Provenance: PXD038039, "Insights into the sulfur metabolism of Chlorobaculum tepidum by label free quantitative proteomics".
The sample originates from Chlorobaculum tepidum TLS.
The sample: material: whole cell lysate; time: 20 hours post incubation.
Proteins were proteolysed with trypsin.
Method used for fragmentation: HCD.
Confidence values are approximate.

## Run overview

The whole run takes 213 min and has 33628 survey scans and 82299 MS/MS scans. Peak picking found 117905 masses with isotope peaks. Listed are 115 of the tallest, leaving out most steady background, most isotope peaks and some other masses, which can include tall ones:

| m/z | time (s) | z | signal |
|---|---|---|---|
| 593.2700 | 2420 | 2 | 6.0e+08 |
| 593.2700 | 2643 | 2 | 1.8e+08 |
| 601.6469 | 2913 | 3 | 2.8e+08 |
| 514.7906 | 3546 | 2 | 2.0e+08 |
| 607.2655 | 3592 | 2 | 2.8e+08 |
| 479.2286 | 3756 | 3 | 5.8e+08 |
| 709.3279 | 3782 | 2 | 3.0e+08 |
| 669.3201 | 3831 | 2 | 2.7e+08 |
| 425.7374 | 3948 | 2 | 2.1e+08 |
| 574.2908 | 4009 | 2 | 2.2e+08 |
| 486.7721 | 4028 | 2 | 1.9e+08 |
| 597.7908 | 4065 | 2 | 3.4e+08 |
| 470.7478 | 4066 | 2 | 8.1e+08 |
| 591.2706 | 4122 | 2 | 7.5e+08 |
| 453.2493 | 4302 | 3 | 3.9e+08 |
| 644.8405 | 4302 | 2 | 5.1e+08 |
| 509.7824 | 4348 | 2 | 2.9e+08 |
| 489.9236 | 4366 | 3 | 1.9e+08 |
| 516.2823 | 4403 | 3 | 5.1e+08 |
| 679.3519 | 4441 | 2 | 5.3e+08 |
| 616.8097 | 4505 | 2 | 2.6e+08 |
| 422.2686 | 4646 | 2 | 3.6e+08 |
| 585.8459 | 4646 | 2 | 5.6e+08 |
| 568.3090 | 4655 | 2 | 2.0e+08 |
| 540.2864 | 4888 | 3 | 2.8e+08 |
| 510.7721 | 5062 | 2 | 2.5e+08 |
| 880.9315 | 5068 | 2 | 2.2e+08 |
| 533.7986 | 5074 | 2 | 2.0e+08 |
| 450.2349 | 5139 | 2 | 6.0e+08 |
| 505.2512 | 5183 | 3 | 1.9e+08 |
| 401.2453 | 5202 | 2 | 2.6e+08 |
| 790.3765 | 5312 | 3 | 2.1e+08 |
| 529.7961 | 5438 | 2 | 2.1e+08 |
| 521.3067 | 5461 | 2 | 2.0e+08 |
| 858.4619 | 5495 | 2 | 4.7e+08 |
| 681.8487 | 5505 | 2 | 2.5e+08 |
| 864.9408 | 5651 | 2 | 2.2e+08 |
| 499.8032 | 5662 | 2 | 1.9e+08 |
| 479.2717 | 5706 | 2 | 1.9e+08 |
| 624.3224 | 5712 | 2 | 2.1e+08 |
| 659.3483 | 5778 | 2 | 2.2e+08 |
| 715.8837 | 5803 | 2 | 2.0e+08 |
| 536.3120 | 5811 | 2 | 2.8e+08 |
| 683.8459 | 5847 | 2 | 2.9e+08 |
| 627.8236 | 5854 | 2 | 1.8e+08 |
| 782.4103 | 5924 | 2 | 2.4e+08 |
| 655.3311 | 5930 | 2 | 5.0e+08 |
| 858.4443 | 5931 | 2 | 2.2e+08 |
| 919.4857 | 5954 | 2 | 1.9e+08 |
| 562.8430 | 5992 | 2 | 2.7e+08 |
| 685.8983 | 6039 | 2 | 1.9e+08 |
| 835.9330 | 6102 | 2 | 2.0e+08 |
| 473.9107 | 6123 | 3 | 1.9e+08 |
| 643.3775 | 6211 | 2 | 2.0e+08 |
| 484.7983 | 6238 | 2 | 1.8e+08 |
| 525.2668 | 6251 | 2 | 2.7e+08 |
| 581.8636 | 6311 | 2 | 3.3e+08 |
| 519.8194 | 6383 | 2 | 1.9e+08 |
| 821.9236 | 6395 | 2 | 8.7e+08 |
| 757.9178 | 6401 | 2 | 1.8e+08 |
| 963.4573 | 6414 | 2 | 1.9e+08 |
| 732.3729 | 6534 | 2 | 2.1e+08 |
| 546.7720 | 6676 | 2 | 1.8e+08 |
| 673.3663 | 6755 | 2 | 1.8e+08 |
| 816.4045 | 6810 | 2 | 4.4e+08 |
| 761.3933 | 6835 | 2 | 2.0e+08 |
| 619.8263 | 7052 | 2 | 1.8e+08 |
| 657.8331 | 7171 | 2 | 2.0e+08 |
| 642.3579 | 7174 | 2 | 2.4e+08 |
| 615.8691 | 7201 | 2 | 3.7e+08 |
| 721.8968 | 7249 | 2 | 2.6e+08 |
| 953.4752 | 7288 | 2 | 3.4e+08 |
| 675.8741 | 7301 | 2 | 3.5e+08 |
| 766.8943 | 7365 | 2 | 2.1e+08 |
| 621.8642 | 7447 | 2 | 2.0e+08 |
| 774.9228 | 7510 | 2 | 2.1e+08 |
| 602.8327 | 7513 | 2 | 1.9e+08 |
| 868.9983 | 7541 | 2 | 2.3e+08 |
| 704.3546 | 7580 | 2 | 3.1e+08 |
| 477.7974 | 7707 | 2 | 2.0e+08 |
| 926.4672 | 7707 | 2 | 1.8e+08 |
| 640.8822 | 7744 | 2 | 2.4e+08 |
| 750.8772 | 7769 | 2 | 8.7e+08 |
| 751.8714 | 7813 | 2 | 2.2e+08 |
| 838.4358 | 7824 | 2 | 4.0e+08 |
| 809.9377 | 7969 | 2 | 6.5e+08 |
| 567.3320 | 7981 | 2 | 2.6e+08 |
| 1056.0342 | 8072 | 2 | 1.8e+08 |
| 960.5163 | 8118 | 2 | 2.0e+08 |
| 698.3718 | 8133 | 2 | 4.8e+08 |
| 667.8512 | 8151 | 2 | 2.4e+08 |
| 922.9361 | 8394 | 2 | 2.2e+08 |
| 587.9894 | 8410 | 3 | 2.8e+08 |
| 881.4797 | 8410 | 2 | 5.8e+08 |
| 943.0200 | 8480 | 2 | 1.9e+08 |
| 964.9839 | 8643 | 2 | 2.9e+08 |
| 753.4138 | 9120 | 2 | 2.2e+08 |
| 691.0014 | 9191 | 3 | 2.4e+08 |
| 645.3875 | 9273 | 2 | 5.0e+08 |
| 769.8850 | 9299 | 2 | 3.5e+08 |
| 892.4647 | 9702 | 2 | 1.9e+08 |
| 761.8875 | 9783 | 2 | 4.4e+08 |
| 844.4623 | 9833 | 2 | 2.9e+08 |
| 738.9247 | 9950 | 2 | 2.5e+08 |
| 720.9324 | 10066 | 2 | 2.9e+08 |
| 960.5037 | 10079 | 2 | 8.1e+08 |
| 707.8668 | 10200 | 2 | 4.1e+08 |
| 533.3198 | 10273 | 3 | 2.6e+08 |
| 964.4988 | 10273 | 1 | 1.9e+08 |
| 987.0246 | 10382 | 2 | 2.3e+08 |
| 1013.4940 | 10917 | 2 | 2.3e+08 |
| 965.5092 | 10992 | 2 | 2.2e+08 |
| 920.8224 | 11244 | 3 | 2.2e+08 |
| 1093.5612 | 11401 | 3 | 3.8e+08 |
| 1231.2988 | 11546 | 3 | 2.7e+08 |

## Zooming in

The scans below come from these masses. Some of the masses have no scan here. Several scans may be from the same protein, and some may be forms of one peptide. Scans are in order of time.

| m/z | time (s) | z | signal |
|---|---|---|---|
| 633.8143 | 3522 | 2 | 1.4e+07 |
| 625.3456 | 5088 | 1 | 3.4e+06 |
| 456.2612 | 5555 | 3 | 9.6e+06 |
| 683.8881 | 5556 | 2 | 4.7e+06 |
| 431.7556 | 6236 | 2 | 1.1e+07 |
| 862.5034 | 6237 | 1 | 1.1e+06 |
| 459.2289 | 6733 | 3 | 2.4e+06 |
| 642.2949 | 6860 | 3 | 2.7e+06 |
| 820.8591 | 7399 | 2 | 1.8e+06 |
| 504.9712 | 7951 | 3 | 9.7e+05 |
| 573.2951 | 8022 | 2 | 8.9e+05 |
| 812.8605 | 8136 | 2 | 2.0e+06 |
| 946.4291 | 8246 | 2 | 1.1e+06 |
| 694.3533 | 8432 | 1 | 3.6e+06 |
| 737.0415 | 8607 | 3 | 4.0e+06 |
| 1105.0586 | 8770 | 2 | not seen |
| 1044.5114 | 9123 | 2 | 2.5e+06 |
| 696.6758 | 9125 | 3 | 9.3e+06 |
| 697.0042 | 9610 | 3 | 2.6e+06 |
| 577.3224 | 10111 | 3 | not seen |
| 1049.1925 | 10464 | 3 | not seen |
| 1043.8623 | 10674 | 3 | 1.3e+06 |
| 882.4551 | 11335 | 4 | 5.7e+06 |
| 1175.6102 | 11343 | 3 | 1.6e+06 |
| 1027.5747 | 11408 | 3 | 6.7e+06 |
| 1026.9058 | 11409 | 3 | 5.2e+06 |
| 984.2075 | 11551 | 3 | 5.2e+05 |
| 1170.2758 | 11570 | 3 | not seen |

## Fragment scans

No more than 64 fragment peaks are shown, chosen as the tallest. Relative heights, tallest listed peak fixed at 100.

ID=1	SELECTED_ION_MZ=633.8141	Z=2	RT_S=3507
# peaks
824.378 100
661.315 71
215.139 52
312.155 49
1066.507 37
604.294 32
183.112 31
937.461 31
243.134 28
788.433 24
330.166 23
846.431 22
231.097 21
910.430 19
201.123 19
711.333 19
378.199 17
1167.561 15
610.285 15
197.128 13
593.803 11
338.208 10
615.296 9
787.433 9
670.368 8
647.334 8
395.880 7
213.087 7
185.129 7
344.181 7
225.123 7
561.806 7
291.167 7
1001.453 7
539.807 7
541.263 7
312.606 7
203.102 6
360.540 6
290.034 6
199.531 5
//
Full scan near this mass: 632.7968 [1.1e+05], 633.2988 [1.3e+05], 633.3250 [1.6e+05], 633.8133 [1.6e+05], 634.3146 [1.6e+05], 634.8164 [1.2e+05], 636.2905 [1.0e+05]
Peak annotations:
  183.112 b2-H2O
  201.123 b2
  203.102 internal-TE-CO
  213.087 internal-TE-H2O
  215.139 internal-EI-CO
  225.123 internal-EI-H2O
  231.097 internal-TE
  243.134 internal-EI
  291.167 y3
  312.155 b3-H2O
  330.166 b3
  344.181 internal-TEI
  378.199 y4
  604.294 y6
  661.315 y7
  824.378 y8
  937.461 y9
  1066.507 y10
  1167.561 y11
Likeliest peptide: VTEIYGPESSGK
Est. probability: 99%
Could also be: n/a

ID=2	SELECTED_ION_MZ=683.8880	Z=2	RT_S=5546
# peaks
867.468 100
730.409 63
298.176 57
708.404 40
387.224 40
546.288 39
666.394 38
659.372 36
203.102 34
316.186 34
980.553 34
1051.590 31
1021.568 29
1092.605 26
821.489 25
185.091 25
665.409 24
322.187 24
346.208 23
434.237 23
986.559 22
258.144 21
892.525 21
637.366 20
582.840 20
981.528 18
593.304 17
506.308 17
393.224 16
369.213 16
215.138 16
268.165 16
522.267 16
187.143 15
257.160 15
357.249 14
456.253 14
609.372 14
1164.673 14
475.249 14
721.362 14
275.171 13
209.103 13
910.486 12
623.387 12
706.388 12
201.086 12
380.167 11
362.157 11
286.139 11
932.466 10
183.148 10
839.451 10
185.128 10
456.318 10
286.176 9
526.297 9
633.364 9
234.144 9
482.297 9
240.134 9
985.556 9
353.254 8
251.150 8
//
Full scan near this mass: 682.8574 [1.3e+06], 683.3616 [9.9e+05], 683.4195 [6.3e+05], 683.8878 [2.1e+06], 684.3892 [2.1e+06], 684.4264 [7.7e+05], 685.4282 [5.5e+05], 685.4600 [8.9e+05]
Peak annotations:
  185.091 b2-H2O
  185.128 internal-LA
  187.143 internal-TL-CO
  201.086 internal-AE
  203.102 b2
  209.103 internal-HA
  215.138 internal-TL
  251.150 internal-LH
  257.160 y2-H2O
  258.144 y2-NH3
  268.165 internal-TLA-H2O
  275.171 y2
  286.176 internal-TLA
  298.176 b3-H2O
  316.186 b3
  322.187 internal-ALH
  346.208 y3
  369.213 b4-H2O
  387.224 b4
  393.224 internal-ALHA
  434.237 y8 2+
  475.249 y4
  482.297 b5-H2O
  526.297 y10 2+
  546.288 y5
  582.840 y11 2+
  609.372 a6
  633.364 y12 2+
  637.366 b6
  659.372 y6
  708.404 b7
  730.409 y7
  821.489 b8
  867.468 y8
  892.525 b9
  980.553 y9
  1021.568 b10
  1051.590 y10
  1092.605 b11
  1164.673 y11
Likeliest peptide: TTLALHAIAEAQK
Est. probability: 99%
Could also be: n/a

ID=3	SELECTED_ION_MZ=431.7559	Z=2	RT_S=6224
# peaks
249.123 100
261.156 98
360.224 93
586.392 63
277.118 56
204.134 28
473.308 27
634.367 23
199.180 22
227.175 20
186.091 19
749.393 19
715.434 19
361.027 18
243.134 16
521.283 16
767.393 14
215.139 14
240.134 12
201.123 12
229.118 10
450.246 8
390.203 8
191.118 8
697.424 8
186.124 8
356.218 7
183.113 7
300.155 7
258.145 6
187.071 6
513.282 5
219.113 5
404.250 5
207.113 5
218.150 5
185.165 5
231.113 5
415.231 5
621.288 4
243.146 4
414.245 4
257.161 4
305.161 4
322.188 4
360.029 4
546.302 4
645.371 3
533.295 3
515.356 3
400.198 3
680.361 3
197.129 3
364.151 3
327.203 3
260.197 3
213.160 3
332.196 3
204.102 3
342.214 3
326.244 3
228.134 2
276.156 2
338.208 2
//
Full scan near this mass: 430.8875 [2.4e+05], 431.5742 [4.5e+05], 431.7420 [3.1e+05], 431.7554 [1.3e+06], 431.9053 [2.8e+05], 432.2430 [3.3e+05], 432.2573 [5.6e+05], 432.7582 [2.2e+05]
Peak annotations:
  185.165 internal-IV-CO
  186.124 y2-H2O
  199.180 internal-LI-CO
  204.134 y2
  213.160 internal-IV
  227.175 internal-LI
  243.146 y3-H2O
  249.123 a2
  261.156 y3
  277.118 b2
  326.244 internal-LIV
  327.203 internal-IVGG
  338.208 internal-ELI-H2O
  342.214 y4-H2O
  356.218 internal-ELI
  360.224 y4
  390.203 b3
  473.308 y5
  586.392 y6
  697.424 y7-H2O
  715.434 y7
Likeliest peptide: FELIVGGK
Est. probability: 99%
Could also be: n/a
Probably mixed in: LEGLISFEKEK, charge 3, m/z 431.57; its peaks: b2 243.134, y2 276.156, b3 300.155, y3 404.250, y4 533.295, y5 680.361, y6 767.393

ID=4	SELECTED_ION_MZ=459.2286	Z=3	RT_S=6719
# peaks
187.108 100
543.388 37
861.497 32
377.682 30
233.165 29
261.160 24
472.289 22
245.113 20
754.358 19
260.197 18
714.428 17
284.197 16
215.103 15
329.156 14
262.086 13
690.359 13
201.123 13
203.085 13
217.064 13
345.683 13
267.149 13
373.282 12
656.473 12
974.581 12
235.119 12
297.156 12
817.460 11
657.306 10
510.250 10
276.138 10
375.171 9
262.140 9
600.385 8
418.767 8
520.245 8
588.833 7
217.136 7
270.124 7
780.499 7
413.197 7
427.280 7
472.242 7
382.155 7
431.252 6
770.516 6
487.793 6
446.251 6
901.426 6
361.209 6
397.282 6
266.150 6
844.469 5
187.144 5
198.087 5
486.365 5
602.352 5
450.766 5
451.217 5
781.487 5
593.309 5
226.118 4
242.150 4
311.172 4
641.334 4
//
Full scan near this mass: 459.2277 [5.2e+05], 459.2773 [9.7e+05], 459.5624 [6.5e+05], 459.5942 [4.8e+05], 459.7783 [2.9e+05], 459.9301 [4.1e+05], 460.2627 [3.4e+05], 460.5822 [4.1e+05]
Peak annotations:
  187.108 y3 2+
  215.103 b2
  245.113 y2
  297.156 y5-CH4SO 2+
  329.156 y5 2+
  345.683 y6-CH4SO 2+
  377.682 y6 2+
  382.155 internal-PHM(+15.99)
  413.197 internal-HM(+15.99)K
  451.217 y7 2+
  510.250 internal-PHM(+15.99)K
  520.245 y4
  593.309 y5-CH4SO
  657.306 y5
  690.359 y6-CH4SO
  754.358 y6
  901.426 y7
Likeliest peptide: DVIFFPHM(+15.99)KPE
Est. probability: 99%
Could also be: n/a
Probably mixed in: M(+15.99)NIGILLK, charge 2, m/z 459.28; its peaks: y2 260.197, b2 262.086, y3 373.282, b3 375.171, y4 486.365, y5 543.388, y6 656.473, y7 770.516

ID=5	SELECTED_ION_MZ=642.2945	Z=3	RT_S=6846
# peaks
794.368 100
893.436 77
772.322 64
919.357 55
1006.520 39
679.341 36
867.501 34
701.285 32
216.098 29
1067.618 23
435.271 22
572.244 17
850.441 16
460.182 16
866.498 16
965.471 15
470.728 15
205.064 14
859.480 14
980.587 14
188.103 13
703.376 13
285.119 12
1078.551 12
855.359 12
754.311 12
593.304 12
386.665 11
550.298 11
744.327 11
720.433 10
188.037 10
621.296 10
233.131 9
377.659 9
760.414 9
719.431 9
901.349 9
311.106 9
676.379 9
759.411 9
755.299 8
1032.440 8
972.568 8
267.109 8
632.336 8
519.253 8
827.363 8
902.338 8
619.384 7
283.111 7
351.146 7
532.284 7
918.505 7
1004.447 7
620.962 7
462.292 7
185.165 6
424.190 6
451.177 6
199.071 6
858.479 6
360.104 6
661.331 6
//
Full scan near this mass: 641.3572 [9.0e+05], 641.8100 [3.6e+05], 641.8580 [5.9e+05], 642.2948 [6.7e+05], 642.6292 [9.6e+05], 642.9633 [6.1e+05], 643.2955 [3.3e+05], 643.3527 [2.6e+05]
Peak annotations:
  351.146 b6 2+
  360.104 internal-DDE
  377.659 b7-H2O 2+
  386.665 b7 2+
  435.271 y3
  451.177 b8-H2O 2+
  460.182 b8 2+
  532.284 y4-H2O
  550.298 y4
  572.244 b5
  620.962 precursor-CH4SO 3+
  621.296 precursor-CH4SO 3+ 13C
  661.331 y5-H2O
  679.341 y5
  701.285 b6
  744.327 a7
  754.311 b7-H2O
  755.299 b7-NH3
  772.322 b7
  794.368 y6
  855.359 b8-CH4SO
  893.436 y7
  901.349 b8-H2O
  902.338 b8-NH3
  919.357 b8
  1004.447 a9
  1006.520 y8
  1032.440 b9
Likeliest peptide: QRGDDEAM(+15.99)IVDEDFLR
Est. probability: 99%
Could also be: n/a

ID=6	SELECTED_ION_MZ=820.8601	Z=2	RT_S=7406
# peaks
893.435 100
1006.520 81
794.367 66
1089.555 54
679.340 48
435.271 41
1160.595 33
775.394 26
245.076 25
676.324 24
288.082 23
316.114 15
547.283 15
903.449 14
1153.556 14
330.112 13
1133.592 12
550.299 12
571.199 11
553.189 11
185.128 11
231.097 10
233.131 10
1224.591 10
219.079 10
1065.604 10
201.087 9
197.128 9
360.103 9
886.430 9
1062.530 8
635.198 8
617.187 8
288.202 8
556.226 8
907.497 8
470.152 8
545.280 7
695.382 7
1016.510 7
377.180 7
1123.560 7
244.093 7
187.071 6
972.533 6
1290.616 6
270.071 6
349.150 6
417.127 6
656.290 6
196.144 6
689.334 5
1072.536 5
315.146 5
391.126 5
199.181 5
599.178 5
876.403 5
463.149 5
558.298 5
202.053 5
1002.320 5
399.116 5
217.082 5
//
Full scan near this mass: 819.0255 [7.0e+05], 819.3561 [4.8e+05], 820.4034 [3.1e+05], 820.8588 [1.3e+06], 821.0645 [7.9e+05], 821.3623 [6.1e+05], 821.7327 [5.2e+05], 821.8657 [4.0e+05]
Relative to scan 5, the neutral mass is about 284.16 Da lighter. The peaks in common include scan 5's y3, y4, y5, y6, y7 and y8. Shifted by that mass: that scan's b5 to 288.082 (b3 here), b6 to 417.127 (b4 here), b8 to 635.198 (b6 here).
Peak annotations:
  201.087 internal-EA
  217.082 internal-DE-CO
  219.079 internal-AM(+15.99)
  245.076 internal-DE
  270.071 b3-H2O
  288.082 b3
  288.202 y2
  316.114 internal-DEA
  360.103 internal-DDE
  399.116 b4-H2O
  417.127 b4
  435.271 y3
  463.149 internal-DEAM(+15.99)
  470.152 b5-H2O
  550.299 y4
  571.199 b6-CH4SO
  617.187 b6-H2O
  635.198 b6
  679.340 y5
  794.367 y6
  876.403 y7-NH3
  893.435 y7
  1006.520 y8
  1089.555 y9-CH4SO
  1153.556 y9
  1160.595 y10-CH4SO
  1224.591 y10
Likeliest peptide: GDDEAM(+15.99)IVDEDFLR
Est. probability: 99%
Could also be: n/a
Probably mixed in: GADVM(+15.99)LRPLSDGSGWQVEAVSDR, charge 3, m/z 821.06; its peaks: b3 244.093, y3 377.180, y5 547.283, y6 676.324, y7 775.394, y8 903.449

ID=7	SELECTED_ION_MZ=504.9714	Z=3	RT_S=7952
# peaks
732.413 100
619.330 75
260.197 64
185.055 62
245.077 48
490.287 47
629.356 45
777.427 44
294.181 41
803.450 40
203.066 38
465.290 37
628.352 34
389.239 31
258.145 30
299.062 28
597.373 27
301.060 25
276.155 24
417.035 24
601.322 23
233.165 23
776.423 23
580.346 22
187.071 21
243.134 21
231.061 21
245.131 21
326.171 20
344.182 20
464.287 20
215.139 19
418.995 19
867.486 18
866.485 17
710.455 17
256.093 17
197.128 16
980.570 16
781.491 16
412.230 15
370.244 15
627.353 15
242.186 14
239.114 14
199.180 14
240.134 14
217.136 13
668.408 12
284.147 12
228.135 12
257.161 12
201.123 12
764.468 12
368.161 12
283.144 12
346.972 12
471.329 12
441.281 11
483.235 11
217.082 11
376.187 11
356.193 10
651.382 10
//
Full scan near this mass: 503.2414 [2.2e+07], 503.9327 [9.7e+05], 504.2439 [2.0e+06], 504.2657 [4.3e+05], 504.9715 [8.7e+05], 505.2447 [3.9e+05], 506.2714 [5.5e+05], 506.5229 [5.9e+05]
Peak annotations:
  233.165 b4-H2O 2+
  242.186 b2
  258.145 y2-H2O
  276.155 y2
  326.171 internal-IET-H2O
  344.182 internal-IET
  356.193 internal-QLN
  370.244 b3
  389.239 y3
  490.287 y4
  580.346 b5-NH3
  597.373 b5
  601.322 y5-H2O
  619.330 y5
  627.353 y11-H2O 2+
  710.455 b6
  732.413 y6
  764.468 b7-NH3
  781.491 b7
  803.450 y7
Likeliest peptide: LKQLNLAIETLEK
Est. probability: 99%
Could also be: n/a

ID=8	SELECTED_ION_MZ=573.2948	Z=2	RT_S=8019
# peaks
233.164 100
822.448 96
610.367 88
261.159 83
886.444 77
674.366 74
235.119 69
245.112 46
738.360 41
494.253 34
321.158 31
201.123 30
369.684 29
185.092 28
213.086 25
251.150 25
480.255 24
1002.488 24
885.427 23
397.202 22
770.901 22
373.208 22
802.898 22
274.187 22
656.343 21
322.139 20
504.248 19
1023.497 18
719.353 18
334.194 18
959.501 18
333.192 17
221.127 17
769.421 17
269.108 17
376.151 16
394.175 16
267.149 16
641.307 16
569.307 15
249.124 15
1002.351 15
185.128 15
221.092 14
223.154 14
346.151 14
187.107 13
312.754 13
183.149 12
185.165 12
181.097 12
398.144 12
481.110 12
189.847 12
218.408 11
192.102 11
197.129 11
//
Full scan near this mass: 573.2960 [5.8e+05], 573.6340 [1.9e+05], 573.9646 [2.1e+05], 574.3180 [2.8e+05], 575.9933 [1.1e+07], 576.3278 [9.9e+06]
Peak annotations:
  233.164 a2
  245.112 y2
  261.159 b2
  321.158 y5 2+
  369.684 y6 2+
  373.208 y3
  397.202 internal-HMK
  494.253 internal-PHMK
  504.248 y4
  641.307 y5
  738.360 y6
  885.427 y7
Likeliest peptide: IFFPHMKPE
Est. probability: 99%
Could also be: n/a

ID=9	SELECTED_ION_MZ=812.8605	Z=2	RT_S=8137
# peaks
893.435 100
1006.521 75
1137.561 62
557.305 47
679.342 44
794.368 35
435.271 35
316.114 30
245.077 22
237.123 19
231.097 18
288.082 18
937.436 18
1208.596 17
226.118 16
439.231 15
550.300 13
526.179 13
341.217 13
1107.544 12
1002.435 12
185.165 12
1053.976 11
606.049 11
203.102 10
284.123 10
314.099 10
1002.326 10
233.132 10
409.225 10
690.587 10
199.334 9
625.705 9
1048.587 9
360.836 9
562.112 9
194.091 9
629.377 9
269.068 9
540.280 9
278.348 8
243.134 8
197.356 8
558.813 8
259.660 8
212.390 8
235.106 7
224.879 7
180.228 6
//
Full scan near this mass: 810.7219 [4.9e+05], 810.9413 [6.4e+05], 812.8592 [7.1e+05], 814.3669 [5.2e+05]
Compared with scan 6, this peptide measures about 16.00 Da lighter. The peaks in common include scan 6's b3, y3, y4, y5, y6, y7 and y8. Shifted by that mass: scan 6's y9 to 1137.561, y10 to 1208.596.
Peak annotations:
  245.077 internal-DE
  288.082 b3
  316.114 internal-DEA
  435.271 y3
  550.300 y4
  679.342 y5
  794.368 y6
  893.435 y7
  1006.521 y8
  1137.561 y9
  1208.596 y10
Likeliest peptide: GDDEAMIVDEDFLR
Est. probability: 99%
Could also be: n/a

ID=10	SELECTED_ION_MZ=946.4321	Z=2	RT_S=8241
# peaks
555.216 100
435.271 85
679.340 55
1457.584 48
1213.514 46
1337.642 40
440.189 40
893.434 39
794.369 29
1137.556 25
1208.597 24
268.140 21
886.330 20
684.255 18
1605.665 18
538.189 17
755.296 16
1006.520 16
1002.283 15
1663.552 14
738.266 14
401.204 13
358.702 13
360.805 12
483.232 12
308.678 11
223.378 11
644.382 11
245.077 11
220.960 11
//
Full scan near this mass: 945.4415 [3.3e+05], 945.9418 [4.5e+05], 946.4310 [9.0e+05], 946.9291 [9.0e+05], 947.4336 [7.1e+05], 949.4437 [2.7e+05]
Compared with scan 5, the neutral mass is about 33.01 Da lighter. Recurring here: that scan's y3, y5, y6, y7 and y8. Moved by the same mass: that scan's b8 to 886.330.
Peak annotations:
  245.077 internal-DE
  268.140 b2
  435.271 y3
  440.189 b4
  538.189 b5-NH3
  555.216 b5
  679.340 y5
  684.255 b6
  738.266 b7-NH3
  755.296 b7
  794.369 y6
  886.330 b8
  893.434 y7
  1006.520 y8
  1137.556 y9
  1208.597 y10
  1213.514 b11
  1337.642 y11
  1457.584 b13
Likeliest peptide: (-17.03)-QRGDDEAMIVDEDFLR
Est. probability: 99%
Could also be: n/a

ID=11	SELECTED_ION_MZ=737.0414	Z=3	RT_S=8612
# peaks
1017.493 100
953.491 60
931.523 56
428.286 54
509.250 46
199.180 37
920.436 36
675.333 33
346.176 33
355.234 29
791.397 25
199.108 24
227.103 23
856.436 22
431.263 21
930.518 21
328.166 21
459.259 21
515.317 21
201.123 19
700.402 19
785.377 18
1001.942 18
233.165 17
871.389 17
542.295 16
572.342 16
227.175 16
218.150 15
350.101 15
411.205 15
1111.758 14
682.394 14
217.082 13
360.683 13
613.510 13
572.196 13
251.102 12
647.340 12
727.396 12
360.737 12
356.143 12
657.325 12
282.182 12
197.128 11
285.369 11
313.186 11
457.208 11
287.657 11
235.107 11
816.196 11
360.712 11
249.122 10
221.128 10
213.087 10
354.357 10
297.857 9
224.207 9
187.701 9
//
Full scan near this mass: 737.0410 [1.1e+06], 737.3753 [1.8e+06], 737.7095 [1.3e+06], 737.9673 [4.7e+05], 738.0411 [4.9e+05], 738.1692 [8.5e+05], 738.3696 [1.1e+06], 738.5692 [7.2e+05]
Peak annotations:
  199.180 a2
  201.123 y2-NH3
  218.150 y2
  227.175 b2
  282.182 internal-PLA
  328.166 internal-PTF-H2O
  346.176 internal-PTF
  355.234 b3
  356.143 internal-PEE
  428.286 y4
  459.259 internal-PTFI
  509.250 y9 2+
  515.317 y5
  675.333 internal-PTFITD
  682.394 b6-H2O
  700.402 b6
  727.396 y7-CH4SO
  791.397 y7
  856.436 y8-CH4SO
  920.436 y8
  953.491 y9-CH4SO
  1017.493 y9
Likeliest peptide: LIQPTFITDYPEEM(+15.99)SPLAK
Est. probability: 99%
Could also be: n/a

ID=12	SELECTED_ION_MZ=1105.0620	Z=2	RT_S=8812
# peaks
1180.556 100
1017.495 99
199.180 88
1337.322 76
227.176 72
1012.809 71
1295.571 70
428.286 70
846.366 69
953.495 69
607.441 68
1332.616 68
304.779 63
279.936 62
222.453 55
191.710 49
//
Same neutral mass as scan 11, in a different charge state, but 3 min later. The peaks in common include that scan's b2, y4 and y9.
Peak annotations:
  199.180 a2
  227.176 b2
  428.286 y4
  953.495 y9-CH4SO
  1017.495 y9
  1180.556 y10
  1295.571 y11
Likeliest peptide: LIQPTFITDYPEEM(+15.99)SPLAK
Est. probability: 90%
Could also be: n/a

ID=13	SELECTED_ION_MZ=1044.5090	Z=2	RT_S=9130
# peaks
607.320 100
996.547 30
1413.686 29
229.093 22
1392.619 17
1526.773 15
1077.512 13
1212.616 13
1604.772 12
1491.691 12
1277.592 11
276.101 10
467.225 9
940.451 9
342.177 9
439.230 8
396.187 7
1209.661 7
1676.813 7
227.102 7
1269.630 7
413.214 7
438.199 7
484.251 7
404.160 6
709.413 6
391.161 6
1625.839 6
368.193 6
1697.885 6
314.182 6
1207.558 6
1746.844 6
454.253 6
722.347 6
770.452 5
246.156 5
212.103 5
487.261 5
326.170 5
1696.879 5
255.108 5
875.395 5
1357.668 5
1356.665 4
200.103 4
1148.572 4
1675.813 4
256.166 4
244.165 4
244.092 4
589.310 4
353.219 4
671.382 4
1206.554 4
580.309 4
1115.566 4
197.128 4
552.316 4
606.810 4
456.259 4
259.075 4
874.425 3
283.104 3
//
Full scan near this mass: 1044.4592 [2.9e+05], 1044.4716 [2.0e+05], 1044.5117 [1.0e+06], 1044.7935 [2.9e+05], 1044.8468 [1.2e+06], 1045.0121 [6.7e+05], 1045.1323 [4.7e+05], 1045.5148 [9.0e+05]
Peak annotations:
  229.093 b3
  246.156 y2
  256.166 internal-IAA
  314.182 a4
  342.177 b4
  396.187 b5-NH3
  413.214 b5
  456.259 a6
  467.225 b6-NH3
  484.251 b6
  580.309 b7-NH3
  589.310 y5-H2O
  607.320 y5
  722.347 y6
  940.451 y8
  1077.512 y9
  1148.572 b12
  1206.554 y10
  1277.592 y11
  1392.619 y12
  1491.691 y13
  1604.772 y14
  1675.813 y15
  1676.813 y15 13C
  1746.844 y16
Likeliest peptide: NGGIAALVDAEHAFDPTYAR
Est. probability: 99%
Could also be: n/a

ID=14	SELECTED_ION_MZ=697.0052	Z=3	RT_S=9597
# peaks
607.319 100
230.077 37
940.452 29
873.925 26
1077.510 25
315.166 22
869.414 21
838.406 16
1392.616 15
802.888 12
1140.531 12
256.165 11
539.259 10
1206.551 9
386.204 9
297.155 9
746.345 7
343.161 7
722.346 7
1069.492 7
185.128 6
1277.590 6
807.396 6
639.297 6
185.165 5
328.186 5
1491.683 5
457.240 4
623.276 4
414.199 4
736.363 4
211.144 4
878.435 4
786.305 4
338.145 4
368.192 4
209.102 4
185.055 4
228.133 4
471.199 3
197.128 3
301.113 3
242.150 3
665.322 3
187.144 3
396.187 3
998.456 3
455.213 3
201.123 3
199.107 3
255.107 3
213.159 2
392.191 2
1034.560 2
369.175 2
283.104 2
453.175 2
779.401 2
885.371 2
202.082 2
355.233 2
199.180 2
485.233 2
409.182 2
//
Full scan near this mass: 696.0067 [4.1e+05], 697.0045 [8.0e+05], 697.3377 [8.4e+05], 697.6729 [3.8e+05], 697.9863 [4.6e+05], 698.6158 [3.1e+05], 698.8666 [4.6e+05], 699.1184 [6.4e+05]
Compared with scan 13, this peptide measures about 0.99 Da heavier. The peaks in common include that scan's y5, y6, y8, y9, y10, y11, y12 and y13. Shifted by that mass: that scan's b3 to 230.077, b4 to 343.161, b5 to 414.199, b6 to 485.233.
Peak annotations:
  185.128 internal-IA
  185.165 internal-LV-CO
  199.107 internal-PT
  202.082 a3
  209.102 internal-HA
  213.159 internal-LV
  228.133 internal-GGI
  230.077 b3
  242.150 internal-GIA
  256.165 internal-IAA
  315.166 a4
  328.186 internal-LVD
  338.145 internal-AEH
  343.161 b4
  355.233 internal-AALV
  386.204 a5
  392.191 y3-NH3
  396.187 b5-H2O
  409.182 internal-AEHA
  414.199 b5
  453.175 internal-DAEH
  457.240 a6
  471.199 internal-HAFD
  485.233 b6
  539.259 y9 2+
  607.319 y5
  639.297 y11 2+
  722.346 y6
  746.345 y13 2+
  802.888 y14 2+
  838.406 y15 2+
  869.414 y7
  873.925 y16 2+
  940.452 y8
  1077.510 y9
  1206.551 y10
  1277.590 y11
  1392.616 y12
  1491.683 y13
Likeliest peptide: N(+0.98)GGIAALVDAEHAFDPTYAR
Est. probability: 98%
Could also be: n/a

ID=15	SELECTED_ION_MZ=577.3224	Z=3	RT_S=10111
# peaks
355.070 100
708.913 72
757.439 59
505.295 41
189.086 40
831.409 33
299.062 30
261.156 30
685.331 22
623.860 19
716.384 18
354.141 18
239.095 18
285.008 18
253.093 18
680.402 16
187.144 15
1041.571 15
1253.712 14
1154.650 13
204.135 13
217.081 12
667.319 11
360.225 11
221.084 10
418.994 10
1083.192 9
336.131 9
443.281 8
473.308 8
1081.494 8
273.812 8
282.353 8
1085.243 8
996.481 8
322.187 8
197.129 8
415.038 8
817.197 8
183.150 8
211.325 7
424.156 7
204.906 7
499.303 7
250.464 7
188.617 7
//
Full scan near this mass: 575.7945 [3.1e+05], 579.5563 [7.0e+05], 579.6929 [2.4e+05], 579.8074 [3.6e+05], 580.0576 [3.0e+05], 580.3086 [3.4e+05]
Compared with scan 3, the neutral mass is about 867.45 Da heavier. Recurring here: scan 3's y2, y3, y4 and y5.
Peak annotations:
  189.086 a2
  204.135 y2
  217.081 b2
  261.156 y3
  360.225 y4
  473.308 y5
  505.295 y14 3+
  623.860 y11 2+
  680.402 y12 2+
  708.913 y13 2+
  757.439 y14 2+
Likeliest peptide: SEPGLVERFELIVGGK
Est. probability: 99%
Could also be: n/a

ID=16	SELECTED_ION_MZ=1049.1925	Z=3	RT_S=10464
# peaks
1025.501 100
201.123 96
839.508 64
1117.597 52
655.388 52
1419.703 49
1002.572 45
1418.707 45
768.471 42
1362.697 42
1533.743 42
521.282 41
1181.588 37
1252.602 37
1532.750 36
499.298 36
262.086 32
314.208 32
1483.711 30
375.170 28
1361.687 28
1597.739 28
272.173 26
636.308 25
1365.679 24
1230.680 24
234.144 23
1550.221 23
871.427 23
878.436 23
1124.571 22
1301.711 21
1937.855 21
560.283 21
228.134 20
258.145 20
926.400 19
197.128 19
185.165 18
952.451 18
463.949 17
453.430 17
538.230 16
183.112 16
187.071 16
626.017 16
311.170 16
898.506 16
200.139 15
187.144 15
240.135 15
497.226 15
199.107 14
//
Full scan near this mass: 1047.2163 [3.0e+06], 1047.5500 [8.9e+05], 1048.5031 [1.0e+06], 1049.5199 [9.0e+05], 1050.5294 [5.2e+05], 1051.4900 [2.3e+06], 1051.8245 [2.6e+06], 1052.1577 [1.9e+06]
Peak annotations:
  228.134 internal-GGL
  258.145 a3
  272.173 y2
  499.298 y5
  655.388 y7
  768.471 y8
  839.508 y9
  926.400 b9
  1002.572 y10
  1117.597 y11
  1230.680 y12
  1252.602 b12
  1301.711 y13
  1365.679 b13
Likeliest peptide: LGDDSAVMHVQVISTGSM(+15.99)ALDYALGVGGLPR
Est. probability: 90%
Could also be: n/a

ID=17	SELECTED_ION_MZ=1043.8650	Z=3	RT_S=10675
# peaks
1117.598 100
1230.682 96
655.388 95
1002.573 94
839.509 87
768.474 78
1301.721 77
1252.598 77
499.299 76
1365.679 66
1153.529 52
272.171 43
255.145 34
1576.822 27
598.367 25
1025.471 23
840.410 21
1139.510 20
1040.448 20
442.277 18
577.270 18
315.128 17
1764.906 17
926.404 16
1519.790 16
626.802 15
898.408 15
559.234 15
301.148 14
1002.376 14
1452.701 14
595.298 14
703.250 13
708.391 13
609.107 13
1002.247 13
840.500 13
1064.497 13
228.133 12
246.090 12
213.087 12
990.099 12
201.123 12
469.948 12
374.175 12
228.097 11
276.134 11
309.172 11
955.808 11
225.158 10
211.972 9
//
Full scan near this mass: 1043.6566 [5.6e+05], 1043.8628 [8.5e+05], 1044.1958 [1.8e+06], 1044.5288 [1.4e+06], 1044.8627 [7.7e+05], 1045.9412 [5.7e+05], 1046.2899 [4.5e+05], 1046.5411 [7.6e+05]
Against scan 16, the neutral mass is about 15.98 Da lighter. Recurring here: scan 16's y5, y7, y8, y9, y10, y11, y12 and y13.
Peak annotations:
  201.123 internal-IS
  228.133 internal-VQ
  255.145 y2-NH3
  272.171 y2
  442.277 y4
  499.299 y5
  559.234 b6
  577.270 b11 2+
  598.367 y6
  626.802 b12 2+
  655.388 y7
  768.474 y8
  839.509 y9
  840.410 b17-H2O 2+
  898.408 a9
  926.404 b9
  1002.573 y10
  1025.471 b10
  1064.497 b21 2+
  1117.598 y11
  1153.529 b11
  1230.682 y12
  1252.598 b12
  1301.721 y13
  1365.679 b13
  1519.790 y15
  1576.822 y16
  1764.906 y18
Likeliest peptide: LGDDSAVMHVQVISTGSMALDYALGVGGLPR
Est. probability: 99%
Could also be: n/a

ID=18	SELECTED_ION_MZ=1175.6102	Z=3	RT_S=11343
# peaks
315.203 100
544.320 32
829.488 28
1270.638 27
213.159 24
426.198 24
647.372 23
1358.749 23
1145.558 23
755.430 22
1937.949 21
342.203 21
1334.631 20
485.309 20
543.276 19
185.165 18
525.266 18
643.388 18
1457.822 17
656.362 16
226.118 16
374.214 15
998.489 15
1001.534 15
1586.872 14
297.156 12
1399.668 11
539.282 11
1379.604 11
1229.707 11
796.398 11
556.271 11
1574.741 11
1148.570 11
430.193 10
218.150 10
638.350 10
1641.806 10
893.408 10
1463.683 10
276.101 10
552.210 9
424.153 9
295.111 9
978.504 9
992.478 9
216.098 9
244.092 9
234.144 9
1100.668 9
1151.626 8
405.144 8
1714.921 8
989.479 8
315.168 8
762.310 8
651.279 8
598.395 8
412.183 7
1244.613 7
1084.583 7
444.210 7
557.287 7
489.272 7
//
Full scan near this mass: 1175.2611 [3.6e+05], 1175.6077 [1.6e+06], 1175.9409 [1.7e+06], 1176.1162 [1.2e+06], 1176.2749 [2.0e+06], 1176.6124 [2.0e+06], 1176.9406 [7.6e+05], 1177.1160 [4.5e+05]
Peak annotations:
  216.098 b3
  297.156 b4-H2O
  315.168 b4
  342.203 internal-DII
  374.214 y3
  412.183 b5-H2O
  426.198 internal-PQAE
  430.193 b5
  525.266 b6-H2O
  539.282 internal-PQAEL
  543.276 b6
  544.320 y5
  638.350 b7-H2O
  643.388 y6
  656.362 b7
  755.430 b8
  829.488 y8
  992.478 y19-H2O 2+
  1001.534 y10
  1148.570 y11
  1151.626 b12-H2O
  1270.638 y13-CH4SO
  1334.631 y13
  1463.683 y14
  1641.806 y16-CH4SO
  1937.949 y19-CH4SO
Likeliest peptide: SGAVDIIVIDSVAALVPQAELEGEM(+15.99)GDSVVGLQAR
Est. probability: 90%
Could also be: n/a

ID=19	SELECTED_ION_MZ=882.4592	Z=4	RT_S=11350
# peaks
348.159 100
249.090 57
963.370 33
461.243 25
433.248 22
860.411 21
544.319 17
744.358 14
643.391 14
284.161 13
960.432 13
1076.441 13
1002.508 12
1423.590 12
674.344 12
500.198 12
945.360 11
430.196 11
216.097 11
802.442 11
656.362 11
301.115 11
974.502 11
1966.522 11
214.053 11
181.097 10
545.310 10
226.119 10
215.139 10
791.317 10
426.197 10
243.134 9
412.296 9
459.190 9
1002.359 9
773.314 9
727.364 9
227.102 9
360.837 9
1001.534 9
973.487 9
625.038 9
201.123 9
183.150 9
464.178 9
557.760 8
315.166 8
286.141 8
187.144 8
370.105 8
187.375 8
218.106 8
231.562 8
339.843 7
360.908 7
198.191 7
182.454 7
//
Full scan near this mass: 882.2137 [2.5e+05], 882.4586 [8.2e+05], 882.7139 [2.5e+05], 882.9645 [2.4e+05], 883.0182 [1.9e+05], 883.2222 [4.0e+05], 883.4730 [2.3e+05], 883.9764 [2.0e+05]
Peak annotations:
  216.097 b3
  315.166 b4
  430.196 b5
  544.319 y5
  643.391 y6
  656.362 b7
  1001.534 y10
Likeliest peptide: SGAVDIIVIDSVAALVPQAELEGEM(+15.99)GDSVVGLQAR picked at isotope +2
Est. probability: 55%
Could also be: n/a

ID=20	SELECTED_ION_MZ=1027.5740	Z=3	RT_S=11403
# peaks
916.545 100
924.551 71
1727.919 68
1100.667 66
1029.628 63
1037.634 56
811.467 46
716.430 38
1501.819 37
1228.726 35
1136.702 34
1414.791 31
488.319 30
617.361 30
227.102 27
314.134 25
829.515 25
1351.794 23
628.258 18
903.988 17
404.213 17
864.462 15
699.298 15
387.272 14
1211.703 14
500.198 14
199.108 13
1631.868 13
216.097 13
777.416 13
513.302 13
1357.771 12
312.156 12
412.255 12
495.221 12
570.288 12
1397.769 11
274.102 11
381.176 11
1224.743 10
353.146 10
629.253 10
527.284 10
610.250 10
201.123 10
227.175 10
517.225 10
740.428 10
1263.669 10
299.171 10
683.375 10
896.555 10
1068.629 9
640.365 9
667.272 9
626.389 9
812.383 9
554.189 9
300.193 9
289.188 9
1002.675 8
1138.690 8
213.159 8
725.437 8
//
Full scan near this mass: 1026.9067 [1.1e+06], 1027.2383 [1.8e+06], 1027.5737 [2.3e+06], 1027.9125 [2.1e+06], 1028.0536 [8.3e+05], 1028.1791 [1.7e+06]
Peak annotations:
  199.108 internal-PE-CO
  201.123 internal-LS
  213.159 internal-LV
  216.097 internal-SQ
  227.102 internal-PE
  227.175 internal-LL
  274.102 internal-ESG
  299.171 internal-INA
  300.193 internal-LVS
  314.134 internal-PES
  387.272 y3
  412.255 internal-INAL
  488.319 y4
  500.198 internal-PESGE
  513.302 b5
  617.361 y5
  626.389 b6
  628.258 internal-PESGEQ
  716.430 y6
  740.428 b7
  811.467 b8
  829.515 y7
  864.462 y16 2+
  896.555 a9
  916.545 y8
  924.551 b9
  1029.628 y9
  1037.634 b10
  1100.667 y10
  1136.702 b11
  1211.703 y11-NH3
  1228.726 y11
  1351.794 b13
  1357.771 y12
  1397.769 y13-NH3
  1414.791 y13
  1501.819 y14
  1727.919 y16
Likeliest peptide: KLGVDINALLVSQPESGEQALSIVETLVR picked at isotope +2
Est. probability: 99%
Could also be: n/a

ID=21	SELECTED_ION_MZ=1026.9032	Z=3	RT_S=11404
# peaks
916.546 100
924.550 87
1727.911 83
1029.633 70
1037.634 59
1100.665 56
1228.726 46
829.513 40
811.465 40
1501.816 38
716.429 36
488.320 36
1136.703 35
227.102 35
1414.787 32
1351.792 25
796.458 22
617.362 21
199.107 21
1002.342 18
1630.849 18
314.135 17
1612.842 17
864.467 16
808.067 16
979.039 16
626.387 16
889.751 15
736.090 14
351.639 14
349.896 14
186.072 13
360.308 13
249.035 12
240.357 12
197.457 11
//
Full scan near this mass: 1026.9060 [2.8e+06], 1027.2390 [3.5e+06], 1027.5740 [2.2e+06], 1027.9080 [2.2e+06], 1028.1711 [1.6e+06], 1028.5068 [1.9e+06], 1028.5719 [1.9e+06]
Peak annotations:
  199.107 internal-PE-CO
  227.102 internal-PE
  314.135 internal-PES
  488.320 y4
  617.362 y5
  626.387 b6
  716.429 y6
  811.465 b8
  829.513 y7
  864.467 y16 2+
  916.546 y8
  924.550 b9
  1029.633 y9
  1037.634 b10
  1100.665 y10
  1136.703 b11
  1228.726 y11
  1351.792 b13
  1414.787 y13
  1501.816 y14
  1612.842 y15-H2O
  1630.849 y15
  1727.911 y16
Likeliest peptide: KLGVDINALLVSQPESGEQALSIVETLVR
Est. probability: 99%
Could also be: n/a

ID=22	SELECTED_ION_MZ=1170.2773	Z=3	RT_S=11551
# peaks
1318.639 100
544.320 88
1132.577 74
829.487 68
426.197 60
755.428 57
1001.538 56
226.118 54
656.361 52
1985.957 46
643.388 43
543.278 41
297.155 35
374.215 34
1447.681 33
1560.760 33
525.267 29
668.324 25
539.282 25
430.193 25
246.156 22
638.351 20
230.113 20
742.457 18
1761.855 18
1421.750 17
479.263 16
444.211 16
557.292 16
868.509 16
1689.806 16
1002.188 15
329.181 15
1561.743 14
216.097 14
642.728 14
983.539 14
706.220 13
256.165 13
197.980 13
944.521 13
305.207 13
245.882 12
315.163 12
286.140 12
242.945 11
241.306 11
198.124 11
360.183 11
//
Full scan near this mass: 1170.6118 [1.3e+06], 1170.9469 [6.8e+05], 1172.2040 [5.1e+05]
Compared with scan 18, the neutral mass is about 16.00 Da lighter. Recurring here: that scan's b6, b7, b8, y3, y5, y6, y8 and y10. Shifted by that mass: that scan's y11 to 1132.577, y13 to 1318.639, y14 to 1447.681.
Peak annotations:
  198.124 internal-PQ-CO
  216.097 b3
  226.118 internal-PQ
  246.156 y2
  256.165 internal-AAL
  286.140 internal-AVD
  297.155 b4-H2O
  315.163 b4
  329.181 internal-SVAA
  374.215 y3
  426.197 internal-PQAE
  430.193 b5
  525.267 b6-H2O
  539.282 internal-PQAEL
  543.278 b6
  544.320 y5
  638.351 b7-H2O
  643.388 y6
  656.361 b7
  668.324 internal-PQAELE
  742.457 y7
  755.428 b8
  829.487 y8
  868.509 b9
  944.521 y9
  983.539 b10
  1001.538 y10
  1132.577 y11
  1318.639 y13
  1447.681 y14
  1560.760 y15
  1689.806 y16
  1985.957 y19
Likeliest peptide: SGAVDIIVIDSVAALVPQAELEGEMGDSVVGLQAR
Est. probability: 99%
Could also be: n/a

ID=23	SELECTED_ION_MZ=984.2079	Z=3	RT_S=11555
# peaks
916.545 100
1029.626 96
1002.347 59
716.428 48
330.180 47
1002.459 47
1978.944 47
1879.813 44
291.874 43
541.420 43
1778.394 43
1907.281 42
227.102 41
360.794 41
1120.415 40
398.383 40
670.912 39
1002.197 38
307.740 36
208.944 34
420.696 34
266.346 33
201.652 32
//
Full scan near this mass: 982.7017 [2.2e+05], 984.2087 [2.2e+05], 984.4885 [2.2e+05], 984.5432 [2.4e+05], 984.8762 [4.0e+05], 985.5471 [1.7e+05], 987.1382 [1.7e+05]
Compared with scan 21, this peptide measures about 128.09 Da lighter. Recurring here: that scan's y6, y8 and y9.
Peak annotations:
  716.428 y6
  916.545 y8
  1029.626 y9
Likeliest peptide: LGVDINALLVSQPESGEQALSIVETLVR
Est. probability: 60%
Could also be: n/a

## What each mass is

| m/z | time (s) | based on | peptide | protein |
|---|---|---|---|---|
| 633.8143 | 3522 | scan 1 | VTEIYGPESSGK | recA |
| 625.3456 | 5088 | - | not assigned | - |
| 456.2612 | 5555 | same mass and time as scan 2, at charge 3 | TTLALHAIAEAQK | recA |
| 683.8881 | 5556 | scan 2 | TTLALHAIAEAQK | recA |
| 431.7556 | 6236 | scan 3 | FELIVGGK | lysS |
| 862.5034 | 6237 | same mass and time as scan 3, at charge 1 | FELIVGGK | lysS |
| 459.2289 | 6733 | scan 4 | DVIFFPHM(+15.99)KPE | lysS |
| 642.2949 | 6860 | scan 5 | QRGDDEAM(+15.99)IVDEDFLR | lysS |
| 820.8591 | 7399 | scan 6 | GDDEAM(+15.99)IVDEDFLR | lysS |
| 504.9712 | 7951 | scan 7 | LKQLNLAIETLEK | recA |
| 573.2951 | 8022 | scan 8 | IFFPHMKPE | lysS |
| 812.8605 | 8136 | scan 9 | GDDEAMIVDEDFLR | lysS |
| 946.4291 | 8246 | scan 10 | (-17.03)-QRGDDEAMIVDEDFLR | lysS |
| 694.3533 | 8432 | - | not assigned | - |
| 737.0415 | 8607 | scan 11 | LIQPTFITDYPEEM(+15.99)SPLAK | lysS |
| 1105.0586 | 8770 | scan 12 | LIQPTFITDYPEEM(+15.99)SPLAK | lysS |
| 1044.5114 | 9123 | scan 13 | NGGIAALVDAEHAFDPTYAR | recA |
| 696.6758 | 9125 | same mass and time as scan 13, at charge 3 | NGGIAALVDAEHAFDPTYAR | recA |
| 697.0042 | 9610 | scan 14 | N(+0.98)GGIAALVDAEHAFDPTYAR | recA |
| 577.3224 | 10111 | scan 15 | SEPGLVERFELIVGGK | lysS |
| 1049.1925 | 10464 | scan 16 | LGDDSAVMHVQVISTGSM(+15.99)ALDYALGVGGLPR | recA |
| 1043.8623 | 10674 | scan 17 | LGDDSAVMHVQVISTGSMALDYALGVGGLPR | recA |
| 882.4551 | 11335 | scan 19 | SGAVDIIVIDSVAALVPQAELEGEM(+15.99)GDSVVGLQAR picked at isotope +2 (uncertain) | recA, if the peptide is right |
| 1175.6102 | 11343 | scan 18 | SGAVDIIVIDSVAALVPQAELEGEM(+15.99)GDSVVGLQAR | recA |
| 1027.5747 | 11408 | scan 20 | KLGVDINALLVSQPESGEQALSIVETLVR picked at isotope +2 | recA |
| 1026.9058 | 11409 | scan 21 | KLGVDINALLVSQPESGEQALSIVETLVR | recA |
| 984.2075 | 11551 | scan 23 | LGVDINALLVSQPESGEQALSIVETLVR (uncertain) | recA, if the peptide is right |
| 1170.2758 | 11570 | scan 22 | SGAVDIIVIDSVAALVPQAELEGEMGDSVVGLQAR | recA |

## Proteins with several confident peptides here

- Scans 1, 2, 7, 13, 14, 16, 17, 18, 20, 21 and 22: 7 peptides of Protein RecA (recA, O52393). These scans cover residues 19-31, 41-71 and 74-182 of its 346 residues. Scans 19 and 23 may belong here too.
- Scans 3, 4, 5, 6, 8, 9, 10, 11, 12 and 15: 7 peptides of Lysine--tRNA ligase (lysS, Q8KCM7). These scans cover residues 391-409, 413-428, 455-470 and 501-511 of its 511 residues.